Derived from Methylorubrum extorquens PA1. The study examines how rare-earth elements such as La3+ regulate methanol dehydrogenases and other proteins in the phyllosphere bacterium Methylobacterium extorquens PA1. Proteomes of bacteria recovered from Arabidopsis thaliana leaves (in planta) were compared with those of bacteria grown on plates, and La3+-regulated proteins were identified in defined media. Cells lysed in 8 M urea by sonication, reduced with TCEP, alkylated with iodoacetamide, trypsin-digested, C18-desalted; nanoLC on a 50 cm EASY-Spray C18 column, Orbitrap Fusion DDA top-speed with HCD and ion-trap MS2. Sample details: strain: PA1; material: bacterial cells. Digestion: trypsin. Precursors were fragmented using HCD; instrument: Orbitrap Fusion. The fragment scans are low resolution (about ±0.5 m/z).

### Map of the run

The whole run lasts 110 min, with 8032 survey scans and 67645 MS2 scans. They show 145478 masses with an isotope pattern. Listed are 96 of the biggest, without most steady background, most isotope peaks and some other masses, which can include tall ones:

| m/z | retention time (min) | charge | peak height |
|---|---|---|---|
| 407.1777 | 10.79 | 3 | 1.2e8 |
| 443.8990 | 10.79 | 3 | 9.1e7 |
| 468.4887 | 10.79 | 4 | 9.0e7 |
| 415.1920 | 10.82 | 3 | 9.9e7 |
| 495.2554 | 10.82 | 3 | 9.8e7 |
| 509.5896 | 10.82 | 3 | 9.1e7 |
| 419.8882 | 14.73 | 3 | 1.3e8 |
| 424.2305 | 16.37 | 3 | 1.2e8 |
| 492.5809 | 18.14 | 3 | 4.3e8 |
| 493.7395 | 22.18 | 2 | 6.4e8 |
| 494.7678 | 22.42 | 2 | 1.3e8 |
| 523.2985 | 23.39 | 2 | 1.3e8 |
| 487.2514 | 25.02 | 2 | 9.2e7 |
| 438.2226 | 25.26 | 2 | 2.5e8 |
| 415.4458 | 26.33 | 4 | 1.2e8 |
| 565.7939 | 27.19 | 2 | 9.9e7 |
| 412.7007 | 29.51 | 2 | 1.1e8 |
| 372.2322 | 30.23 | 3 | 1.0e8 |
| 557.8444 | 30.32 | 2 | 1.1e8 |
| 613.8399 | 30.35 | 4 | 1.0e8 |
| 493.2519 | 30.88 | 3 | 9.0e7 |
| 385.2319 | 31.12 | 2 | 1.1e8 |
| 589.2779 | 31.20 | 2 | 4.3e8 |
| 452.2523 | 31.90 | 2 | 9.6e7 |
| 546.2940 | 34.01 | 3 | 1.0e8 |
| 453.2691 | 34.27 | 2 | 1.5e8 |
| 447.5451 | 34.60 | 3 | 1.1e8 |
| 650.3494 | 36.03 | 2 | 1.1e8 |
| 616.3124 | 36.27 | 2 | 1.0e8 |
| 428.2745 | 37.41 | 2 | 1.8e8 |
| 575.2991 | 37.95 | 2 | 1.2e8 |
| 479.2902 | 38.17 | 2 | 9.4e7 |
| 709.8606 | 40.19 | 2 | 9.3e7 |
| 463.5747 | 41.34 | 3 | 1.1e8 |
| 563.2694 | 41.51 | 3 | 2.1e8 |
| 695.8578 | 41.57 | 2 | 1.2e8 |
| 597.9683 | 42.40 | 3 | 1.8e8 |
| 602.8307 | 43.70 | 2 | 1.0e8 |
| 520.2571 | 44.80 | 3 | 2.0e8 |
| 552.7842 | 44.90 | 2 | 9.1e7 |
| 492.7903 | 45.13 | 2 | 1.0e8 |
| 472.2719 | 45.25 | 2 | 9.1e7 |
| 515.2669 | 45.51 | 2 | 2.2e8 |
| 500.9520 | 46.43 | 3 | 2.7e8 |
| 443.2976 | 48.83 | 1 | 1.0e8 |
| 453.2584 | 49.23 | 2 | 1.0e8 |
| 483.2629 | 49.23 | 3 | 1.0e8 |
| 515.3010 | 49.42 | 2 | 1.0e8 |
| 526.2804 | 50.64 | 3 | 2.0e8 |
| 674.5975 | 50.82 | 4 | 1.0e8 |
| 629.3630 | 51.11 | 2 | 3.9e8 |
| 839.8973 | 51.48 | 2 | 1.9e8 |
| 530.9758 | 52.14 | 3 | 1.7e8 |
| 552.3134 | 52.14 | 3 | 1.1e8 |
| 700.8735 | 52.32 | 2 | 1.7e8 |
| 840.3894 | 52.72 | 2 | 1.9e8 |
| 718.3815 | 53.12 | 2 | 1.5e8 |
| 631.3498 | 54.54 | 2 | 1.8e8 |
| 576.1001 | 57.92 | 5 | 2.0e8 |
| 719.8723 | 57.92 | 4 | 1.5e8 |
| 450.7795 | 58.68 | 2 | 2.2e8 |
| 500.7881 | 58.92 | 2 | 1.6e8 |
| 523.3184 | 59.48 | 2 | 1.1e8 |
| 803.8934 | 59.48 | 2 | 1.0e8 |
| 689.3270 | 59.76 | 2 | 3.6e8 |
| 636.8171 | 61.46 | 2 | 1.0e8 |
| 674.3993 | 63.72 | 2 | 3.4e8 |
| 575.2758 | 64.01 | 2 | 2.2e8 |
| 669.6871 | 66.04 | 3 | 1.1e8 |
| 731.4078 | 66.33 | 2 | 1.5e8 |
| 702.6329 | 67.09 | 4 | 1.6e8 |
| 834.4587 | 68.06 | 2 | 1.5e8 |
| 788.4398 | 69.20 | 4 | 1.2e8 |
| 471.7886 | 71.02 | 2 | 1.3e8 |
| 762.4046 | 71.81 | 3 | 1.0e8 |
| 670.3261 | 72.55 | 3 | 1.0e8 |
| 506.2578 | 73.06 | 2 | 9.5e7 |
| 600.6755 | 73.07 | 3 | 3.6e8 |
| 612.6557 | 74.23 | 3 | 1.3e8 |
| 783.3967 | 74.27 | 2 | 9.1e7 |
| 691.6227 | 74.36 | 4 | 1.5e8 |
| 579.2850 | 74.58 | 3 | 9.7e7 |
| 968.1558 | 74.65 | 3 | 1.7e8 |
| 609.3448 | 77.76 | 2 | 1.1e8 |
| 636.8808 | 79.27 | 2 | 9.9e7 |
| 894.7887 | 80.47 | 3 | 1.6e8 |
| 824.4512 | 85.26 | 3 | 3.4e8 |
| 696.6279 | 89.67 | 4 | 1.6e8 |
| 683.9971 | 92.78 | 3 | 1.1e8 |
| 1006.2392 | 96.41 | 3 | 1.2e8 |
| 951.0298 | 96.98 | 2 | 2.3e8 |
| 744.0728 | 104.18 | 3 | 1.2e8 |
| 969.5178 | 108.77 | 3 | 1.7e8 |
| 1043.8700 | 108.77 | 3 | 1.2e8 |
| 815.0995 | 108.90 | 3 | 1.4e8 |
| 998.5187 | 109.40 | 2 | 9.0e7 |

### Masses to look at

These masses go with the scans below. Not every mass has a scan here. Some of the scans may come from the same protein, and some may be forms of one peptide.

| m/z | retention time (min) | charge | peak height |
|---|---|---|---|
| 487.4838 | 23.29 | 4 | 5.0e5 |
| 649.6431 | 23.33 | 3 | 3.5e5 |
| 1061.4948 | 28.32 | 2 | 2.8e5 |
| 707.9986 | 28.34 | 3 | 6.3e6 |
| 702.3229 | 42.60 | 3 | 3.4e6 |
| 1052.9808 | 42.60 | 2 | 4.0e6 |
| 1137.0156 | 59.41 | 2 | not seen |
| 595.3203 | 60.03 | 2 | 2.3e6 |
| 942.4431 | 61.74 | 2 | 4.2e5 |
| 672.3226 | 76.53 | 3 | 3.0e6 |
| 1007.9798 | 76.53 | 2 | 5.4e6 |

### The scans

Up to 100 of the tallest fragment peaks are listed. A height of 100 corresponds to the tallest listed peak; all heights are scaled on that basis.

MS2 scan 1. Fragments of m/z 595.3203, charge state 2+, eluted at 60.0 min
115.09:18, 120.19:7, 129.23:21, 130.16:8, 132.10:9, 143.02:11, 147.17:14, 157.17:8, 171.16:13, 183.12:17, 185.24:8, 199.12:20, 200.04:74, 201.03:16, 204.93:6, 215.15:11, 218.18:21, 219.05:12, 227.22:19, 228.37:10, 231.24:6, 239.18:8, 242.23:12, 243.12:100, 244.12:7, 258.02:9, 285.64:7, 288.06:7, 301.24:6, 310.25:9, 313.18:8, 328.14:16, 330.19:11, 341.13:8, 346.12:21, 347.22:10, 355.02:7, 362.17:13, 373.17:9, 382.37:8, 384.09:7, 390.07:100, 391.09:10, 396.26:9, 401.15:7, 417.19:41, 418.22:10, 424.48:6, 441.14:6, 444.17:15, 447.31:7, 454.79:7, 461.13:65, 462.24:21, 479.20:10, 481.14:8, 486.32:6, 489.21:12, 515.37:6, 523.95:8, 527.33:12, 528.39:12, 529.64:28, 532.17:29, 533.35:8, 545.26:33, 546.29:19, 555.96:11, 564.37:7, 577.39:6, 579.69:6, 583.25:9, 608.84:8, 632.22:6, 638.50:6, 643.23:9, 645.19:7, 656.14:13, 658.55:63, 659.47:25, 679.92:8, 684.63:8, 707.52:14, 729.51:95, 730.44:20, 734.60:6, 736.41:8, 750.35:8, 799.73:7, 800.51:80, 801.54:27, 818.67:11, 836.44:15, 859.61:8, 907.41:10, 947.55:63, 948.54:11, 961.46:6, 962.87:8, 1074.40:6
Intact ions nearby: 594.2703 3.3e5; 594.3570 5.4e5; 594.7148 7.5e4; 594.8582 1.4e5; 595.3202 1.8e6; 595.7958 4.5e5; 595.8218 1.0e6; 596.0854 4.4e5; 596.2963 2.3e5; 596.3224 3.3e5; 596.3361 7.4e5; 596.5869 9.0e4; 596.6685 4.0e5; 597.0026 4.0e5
Candidates:
#1 [+43.0058]-AQFAAIQAQAK [fairly high, 90%]
Interpreted peaks: 115.09 (b1); 120.19 (imm(F)); 147.17 (y1); 200.04 (y2-18); 215.15 (a2); 218.18 (y2); 243.12 (b2); 328.14 (y3-18); 346.12 (y3); 362.17 (a3); 373.17 (b3-17); 390.07 (b3); 391.09 (b3 13C); 417.19 (y4); 418.22 (y4 13C); 444.17 (b4-17); 461.13 (b4); 462.24 (b4 13C); 515.37 (b5-17); 532.17 (b5); 533.35 (b5 13C); 545.26 (y5); 645.19 (b6); 658.55 (y6); 659.47 (y6 13C); 729.51 (y7); 730.44 (y7 13C); 800.51 (y8); 801.54 (y8 13C); 947.55 (y9); 948.54 (y9 13C)

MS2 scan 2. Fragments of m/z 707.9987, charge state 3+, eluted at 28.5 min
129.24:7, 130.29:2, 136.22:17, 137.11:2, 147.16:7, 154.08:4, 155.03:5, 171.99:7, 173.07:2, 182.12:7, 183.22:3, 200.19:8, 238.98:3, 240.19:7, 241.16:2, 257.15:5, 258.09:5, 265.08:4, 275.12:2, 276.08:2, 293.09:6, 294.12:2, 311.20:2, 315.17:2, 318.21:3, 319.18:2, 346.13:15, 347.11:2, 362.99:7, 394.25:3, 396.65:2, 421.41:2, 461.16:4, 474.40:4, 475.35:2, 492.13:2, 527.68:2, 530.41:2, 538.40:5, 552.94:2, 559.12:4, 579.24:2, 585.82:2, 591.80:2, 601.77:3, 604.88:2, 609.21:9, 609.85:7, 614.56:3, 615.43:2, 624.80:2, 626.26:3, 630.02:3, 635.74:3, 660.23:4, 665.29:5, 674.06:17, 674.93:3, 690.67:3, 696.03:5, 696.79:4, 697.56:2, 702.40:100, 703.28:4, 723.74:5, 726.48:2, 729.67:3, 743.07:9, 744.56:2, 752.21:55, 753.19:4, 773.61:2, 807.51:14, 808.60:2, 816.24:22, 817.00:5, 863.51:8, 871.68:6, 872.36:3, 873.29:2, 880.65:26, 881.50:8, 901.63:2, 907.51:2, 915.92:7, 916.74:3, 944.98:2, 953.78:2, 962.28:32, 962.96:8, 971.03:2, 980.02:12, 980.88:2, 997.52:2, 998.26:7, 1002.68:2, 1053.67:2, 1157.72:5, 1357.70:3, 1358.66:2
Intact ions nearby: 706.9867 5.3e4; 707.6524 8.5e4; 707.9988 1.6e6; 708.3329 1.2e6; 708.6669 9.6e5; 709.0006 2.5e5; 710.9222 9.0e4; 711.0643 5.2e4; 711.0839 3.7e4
Candidates:
#1 QAYEQGVETARENANDAQK [high, 99%]
Interpreted peaks: 136.22 (imm(Y)); 147.16 (y1); 200.19 (b2); 257.15 (y2-18); 258.09 (y2-17); 275.12 (y2); 346.13 (y3); 461.16 (y4); 492.13 (b4); 609.21 (y11^2); 660.23 (b6-17); 674.06 (y12^2); 702.40 (parent-18^3); 743.07 (y14-18^2); 752.21 (y14^2); 816.24 (y15^2); 880.65 (y16^2); 962.28 (y17^2); 997.52 (y18^2)

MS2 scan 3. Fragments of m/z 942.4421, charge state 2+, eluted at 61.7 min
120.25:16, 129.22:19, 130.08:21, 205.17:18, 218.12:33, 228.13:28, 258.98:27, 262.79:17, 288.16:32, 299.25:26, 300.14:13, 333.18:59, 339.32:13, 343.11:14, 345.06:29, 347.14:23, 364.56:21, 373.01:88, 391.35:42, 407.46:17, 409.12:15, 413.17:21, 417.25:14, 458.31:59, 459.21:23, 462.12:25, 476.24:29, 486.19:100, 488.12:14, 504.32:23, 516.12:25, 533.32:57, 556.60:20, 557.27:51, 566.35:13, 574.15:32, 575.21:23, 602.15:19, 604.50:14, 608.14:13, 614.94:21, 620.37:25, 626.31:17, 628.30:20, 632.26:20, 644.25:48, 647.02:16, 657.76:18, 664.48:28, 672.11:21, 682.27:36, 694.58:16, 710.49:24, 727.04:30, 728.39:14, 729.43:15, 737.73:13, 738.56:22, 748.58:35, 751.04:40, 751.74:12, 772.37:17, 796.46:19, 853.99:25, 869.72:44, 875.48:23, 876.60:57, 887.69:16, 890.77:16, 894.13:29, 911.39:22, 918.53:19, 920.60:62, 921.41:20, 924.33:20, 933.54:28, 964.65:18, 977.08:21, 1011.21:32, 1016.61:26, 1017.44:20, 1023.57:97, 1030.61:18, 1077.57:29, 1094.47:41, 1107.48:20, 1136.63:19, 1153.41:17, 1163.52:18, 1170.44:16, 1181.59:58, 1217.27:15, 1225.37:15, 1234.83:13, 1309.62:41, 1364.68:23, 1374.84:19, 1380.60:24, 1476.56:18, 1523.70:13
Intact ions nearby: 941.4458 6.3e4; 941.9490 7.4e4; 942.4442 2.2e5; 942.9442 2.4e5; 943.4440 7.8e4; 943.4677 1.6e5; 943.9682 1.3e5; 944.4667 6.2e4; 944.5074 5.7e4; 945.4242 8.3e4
Candidates:
#1 EFGGLAQSAFQQSAEN[+0.9840]AK [high, 99%]
Interpreted peaks: 120.25 (imm(F)); 129.22 (y1-18); 218.12 (y2); 333.18 (y3); 391.35 (b4); 462.12 (y4); 476.24 (a5); 486.19 (b5-18); 504.32 (b5); 533.32 (y5); 557.27 (b6-18); 620.37 (y6); 748.58 (y7); 772.37 (b8-18); 876.60 (y8); 933.54 (parent-18^2); 1023.57 (y9); 1077.57 (y10-17); 1094.47 (y10); 1136.63 (b11); 1181.59 (y11); 1309.62 (y12); 1380.60 (y13)

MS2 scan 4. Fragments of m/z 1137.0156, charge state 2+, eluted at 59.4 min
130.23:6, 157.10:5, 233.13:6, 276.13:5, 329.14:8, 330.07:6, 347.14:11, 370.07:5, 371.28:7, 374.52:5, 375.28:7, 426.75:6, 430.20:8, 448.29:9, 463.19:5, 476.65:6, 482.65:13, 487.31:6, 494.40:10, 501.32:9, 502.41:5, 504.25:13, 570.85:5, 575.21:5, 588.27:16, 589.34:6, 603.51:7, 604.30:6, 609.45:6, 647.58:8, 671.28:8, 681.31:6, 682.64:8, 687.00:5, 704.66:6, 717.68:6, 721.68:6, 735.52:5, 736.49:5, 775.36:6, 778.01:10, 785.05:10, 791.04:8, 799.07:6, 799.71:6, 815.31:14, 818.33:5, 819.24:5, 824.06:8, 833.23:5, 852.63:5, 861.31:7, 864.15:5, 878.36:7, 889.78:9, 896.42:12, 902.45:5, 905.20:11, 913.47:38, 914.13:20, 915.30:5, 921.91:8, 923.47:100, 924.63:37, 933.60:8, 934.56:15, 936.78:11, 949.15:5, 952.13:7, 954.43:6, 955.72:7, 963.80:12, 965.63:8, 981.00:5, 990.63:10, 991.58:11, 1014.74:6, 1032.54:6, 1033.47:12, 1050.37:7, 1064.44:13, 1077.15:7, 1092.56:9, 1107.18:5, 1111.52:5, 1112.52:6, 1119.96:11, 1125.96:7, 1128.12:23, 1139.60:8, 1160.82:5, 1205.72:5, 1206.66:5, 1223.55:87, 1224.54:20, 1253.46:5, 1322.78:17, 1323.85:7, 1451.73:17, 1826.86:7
Candidates:
#1 MTNTPNYEVPTEMRDFAEK [high, 99%]
Interpreted peaks: 233.13 (b2); 276.13 (y2); 347.14 (b3 or y3); 430.20 (b4-18); 448.29 (b4); 494.40 (y4); 878.36 (y7-18); 896.42 (y7); 913.47 (y15^2); 923.47 (a8); 963.80 (y16^2 or b16^2); 1032.54 (b9-18); 1033.47 (b9-17); 1050.37 (b9); 1128.12 (parent-18^2); 1223.55 (y10); 1224.54 (y10 13C); 1322.78 (y11); 1323.85 (y11 13C); 1451.73 (y12)

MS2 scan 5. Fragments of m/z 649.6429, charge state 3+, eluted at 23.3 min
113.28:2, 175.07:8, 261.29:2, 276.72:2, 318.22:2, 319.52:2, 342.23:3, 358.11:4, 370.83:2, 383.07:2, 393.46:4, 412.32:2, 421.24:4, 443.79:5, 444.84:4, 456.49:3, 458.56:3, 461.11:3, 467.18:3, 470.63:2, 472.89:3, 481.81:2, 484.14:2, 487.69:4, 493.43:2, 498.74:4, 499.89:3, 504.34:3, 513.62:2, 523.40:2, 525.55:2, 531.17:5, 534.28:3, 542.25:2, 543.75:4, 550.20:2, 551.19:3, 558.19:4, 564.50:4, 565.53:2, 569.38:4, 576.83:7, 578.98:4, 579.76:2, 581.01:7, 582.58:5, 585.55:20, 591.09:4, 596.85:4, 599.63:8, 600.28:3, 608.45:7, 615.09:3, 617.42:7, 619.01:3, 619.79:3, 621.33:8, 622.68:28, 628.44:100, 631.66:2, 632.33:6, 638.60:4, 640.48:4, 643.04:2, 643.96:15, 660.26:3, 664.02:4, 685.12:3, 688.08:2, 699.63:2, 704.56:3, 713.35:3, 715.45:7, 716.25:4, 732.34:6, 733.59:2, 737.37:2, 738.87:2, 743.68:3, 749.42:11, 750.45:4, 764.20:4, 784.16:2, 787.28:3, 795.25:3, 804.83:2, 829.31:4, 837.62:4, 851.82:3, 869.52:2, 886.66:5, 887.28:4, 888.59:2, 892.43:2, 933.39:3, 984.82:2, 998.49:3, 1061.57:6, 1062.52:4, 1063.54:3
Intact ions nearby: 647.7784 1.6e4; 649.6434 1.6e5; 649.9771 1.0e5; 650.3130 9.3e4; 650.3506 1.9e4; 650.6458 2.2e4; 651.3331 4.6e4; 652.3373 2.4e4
Candidates:
#1 SRDVQEAM[+15.9949]QHQAEFVR [high, 99%]
Interpreted peaks: 175.07 (y1); 421.24 (y3); 621.33 (y5); 643.96 (parent-18^3); 715.45 (b6); 749.42 (y6); 750.45 (y6 13C); 933.39 (b8); 1061.57 (b9); 1062.52 (b9 13C)

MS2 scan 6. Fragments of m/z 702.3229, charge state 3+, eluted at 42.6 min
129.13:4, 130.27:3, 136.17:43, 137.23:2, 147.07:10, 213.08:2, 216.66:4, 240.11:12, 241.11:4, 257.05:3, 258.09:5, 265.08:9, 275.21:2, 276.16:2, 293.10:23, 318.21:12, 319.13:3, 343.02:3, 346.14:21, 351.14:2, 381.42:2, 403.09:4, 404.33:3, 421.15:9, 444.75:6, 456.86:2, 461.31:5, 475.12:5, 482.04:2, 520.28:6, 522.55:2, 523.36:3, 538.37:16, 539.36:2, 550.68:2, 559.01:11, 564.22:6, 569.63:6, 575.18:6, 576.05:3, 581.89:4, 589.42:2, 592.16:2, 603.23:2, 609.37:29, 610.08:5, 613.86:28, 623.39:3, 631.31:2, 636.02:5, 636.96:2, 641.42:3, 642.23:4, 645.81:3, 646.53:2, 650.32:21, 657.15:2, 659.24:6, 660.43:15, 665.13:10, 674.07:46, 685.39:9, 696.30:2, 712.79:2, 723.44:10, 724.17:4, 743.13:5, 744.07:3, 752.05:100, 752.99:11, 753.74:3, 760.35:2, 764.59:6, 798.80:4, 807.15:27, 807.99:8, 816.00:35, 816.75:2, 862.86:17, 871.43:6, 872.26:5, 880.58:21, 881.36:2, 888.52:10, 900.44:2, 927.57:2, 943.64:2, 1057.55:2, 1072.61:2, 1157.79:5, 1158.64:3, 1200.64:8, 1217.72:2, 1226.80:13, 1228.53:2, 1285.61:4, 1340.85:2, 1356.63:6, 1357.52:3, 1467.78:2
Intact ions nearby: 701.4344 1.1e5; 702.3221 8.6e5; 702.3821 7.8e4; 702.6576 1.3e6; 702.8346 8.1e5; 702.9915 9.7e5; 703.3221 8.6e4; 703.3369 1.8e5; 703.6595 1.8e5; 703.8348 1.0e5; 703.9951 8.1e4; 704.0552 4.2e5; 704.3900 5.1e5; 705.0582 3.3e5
Compared with scan 2, the neutral mass is about 17.03 Da lighter. Shared peaks include scan 2's y1, y2, y4, y12^2, y14^2 and y15^2. Moved by the same mass: that scan's b4 to 475.12.
Candidates:
#1 [-17.0265]-QAYEQGVETARENANDAQK [high, 99%]
Interpreted peaks: 136.17 (imm(Y)); 147.07 (y1); 275.21 (y2); 318.21 (a3); 346.14 (y3 or b3); 461.31 (y4); 475.12 (b4); 523.36 (y9^2); 538.37 (y15-18^3); 559.01 (y10^2); 603.23 (b5); 642.23 (b6-18); 660.43 (b6); 674.07 (y12^2); 723.44 (y13^2); 752.05 (y14^2); 760.35 (y7); 807.15 (y15-18^2); 816.00 (y15^2); 880.58 (y16^2 or b16^2); 888.52 (b8); 1217.72 (y11)

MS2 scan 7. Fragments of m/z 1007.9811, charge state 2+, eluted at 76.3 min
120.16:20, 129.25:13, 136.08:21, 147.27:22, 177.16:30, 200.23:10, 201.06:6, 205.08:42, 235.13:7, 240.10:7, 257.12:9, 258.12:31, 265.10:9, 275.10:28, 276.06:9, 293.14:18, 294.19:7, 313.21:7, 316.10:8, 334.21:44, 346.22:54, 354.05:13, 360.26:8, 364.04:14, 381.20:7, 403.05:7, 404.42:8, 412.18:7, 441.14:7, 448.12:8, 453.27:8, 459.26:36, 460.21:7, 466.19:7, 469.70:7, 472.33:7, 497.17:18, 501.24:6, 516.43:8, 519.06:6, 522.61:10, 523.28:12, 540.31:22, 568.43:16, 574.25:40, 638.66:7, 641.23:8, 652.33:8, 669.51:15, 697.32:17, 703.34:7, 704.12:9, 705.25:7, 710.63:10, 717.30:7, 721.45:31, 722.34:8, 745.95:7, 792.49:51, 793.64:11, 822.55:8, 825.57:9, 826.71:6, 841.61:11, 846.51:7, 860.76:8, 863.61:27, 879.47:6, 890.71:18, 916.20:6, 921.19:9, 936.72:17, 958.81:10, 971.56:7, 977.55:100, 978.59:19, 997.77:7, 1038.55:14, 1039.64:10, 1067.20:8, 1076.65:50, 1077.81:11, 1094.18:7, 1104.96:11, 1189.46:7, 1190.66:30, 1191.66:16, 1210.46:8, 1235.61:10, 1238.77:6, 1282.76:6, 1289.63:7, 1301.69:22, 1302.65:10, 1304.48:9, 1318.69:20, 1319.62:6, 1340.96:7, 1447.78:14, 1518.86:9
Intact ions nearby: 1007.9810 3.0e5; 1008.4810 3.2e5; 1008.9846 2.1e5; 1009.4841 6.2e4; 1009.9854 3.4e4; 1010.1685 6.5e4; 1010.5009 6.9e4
Candidates:
#1 GFEYAEQNVNAAFDLAQK [high, 99%]
Interpreted peaks: 120.16 (imm(F)); 136.08 (imm(Y)); 147.27 (y1); 177.16 (a2); 205.08 (b2); 257.12 (y2-18); 275.10 (y2); 316.10 (b3-18); 334.21 (b3); 346.22 (y3); 459.26 (y4); 460.21 (y4 13C); 497.17 (b4); 540.31 (a5); 574.25 (y5); 697.32 (b6); 703.34 (y6-18); 721.45 (y6); 722.34 (y6 13C); 792.49 (y7); 793.64 (y7 13C); 841.61 (y15^2); 846.51 (y8-17); 863.61 (y8); 977.55 (y9); 978.59 (y9 13C); 1038.55 (b9); 1039.64 (b9 13C); 1076.65 (y10); 1077.81 (y10 13C); 1190.66 (y11); 1191.66 (y11 13C); 1301.69 (y12-17); 1302.65 (y12-17 13C); 1318.69 (y12); 1319.62 (y12 13C); 1447.78 (y13); 1518.86 (y14)

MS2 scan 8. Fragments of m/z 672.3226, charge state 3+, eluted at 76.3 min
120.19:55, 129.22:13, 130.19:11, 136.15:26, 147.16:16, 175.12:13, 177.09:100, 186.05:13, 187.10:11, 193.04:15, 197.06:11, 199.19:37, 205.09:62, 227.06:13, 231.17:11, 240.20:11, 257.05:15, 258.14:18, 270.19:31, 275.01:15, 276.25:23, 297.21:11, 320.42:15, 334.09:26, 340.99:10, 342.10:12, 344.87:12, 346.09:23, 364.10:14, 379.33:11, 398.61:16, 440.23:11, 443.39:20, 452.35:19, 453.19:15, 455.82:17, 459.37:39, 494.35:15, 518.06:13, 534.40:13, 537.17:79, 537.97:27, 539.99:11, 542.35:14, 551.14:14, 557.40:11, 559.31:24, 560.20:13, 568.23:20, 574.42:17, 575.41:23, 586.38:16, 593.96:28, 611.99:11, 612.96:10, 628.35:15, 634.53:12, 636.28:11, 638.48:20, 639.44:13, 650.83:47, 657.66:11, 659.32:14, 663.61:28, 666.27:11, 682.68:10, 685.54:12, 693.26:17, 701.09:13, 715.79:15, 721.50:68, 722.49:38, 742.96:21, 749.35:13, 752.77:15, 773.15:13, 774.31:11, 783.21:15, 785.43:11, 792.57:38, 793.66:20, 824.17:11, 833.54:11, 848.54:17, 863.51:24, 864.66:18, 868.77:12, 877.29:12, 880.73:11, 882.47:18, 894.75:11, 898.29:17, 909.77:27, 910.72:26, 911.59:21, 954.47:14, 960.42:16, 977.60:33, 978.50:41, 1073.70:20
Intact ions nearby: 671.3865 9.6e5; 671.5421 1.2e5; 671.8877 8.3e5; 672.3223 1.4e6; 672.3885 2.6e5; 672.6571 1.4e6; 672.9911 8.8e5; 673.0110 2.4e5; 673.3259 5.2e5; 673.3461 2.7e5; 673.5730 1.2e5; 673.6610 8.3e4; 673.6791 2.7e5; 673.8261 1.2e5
The same neutral mass as scan 7, in a different charge state and at about the same time. Recurring here: scan 7's b3, y1, y3, y4, y5, y7, y8 and y9.
Candidates:
#1 GFEYAEQNVNAAFDLAQK [high, 99%]
Interpreted peaks: 120.19 (imm(F)); 136.15 (imm(Y)); 147.16 (y1); 177.09 (a2); 205.09 (b2); 334.09 (b3); 346.09 (y3); 459.37 (y4); 568.23 (b5); 574.42 (y5); 721.50 (y6 or b13^2); 792.57 (y7); 793.66 (y7 13C); 863.51 (y8); 977.60 (y9)

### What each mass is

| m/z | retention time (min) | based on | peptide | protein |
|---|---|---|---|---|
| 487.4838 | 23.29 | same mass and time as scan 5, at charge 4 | SRDVQEAM[+15.9949]QHQAEFVR | gap |
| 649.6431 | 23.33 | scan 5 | SRDVQEAM[+15.9949]QHQAEFVR | gap |
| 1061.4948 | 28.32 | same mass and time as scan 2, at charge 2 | QAYEQGVETARENANDAQK | gap |
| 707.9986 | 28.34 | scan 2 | QAYEQGVETARENANDAQK | gap |
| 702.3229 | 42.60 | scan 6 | [-17.0265]-QAYEQGVETARENANDAQK | gap |
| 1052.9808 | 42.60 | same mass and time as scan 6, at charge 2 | [-17.0265]-QAYEQGVETARENANDAQK | gap |
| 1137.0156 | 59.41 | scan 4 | MTNTPNYEVPTEMRDFAEK | gap |
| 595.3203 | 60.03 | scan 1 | [+43.0058]-AQFAAIQAQAK | gap |
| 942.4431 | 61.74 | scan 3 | EFGGLAQSAFQQSAEN[+0.9840]AK | gap |
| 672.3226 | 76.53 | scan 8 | GFEYAEQNVNAAFDLAQK | gap |
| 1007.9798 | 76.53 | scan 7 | GFEYAEQNVNAAFDLAQK | gap |

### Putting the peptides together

- Scans 1, 2, 3, 4, 5, 6, 7 and 8: 6 peptides of Granule-associated protein (gap, A0A1S1P557, Methylorubrum extorquens). These scans cover residues 1-19, 60-77, 81-125 and 137-155 of its 158 residues.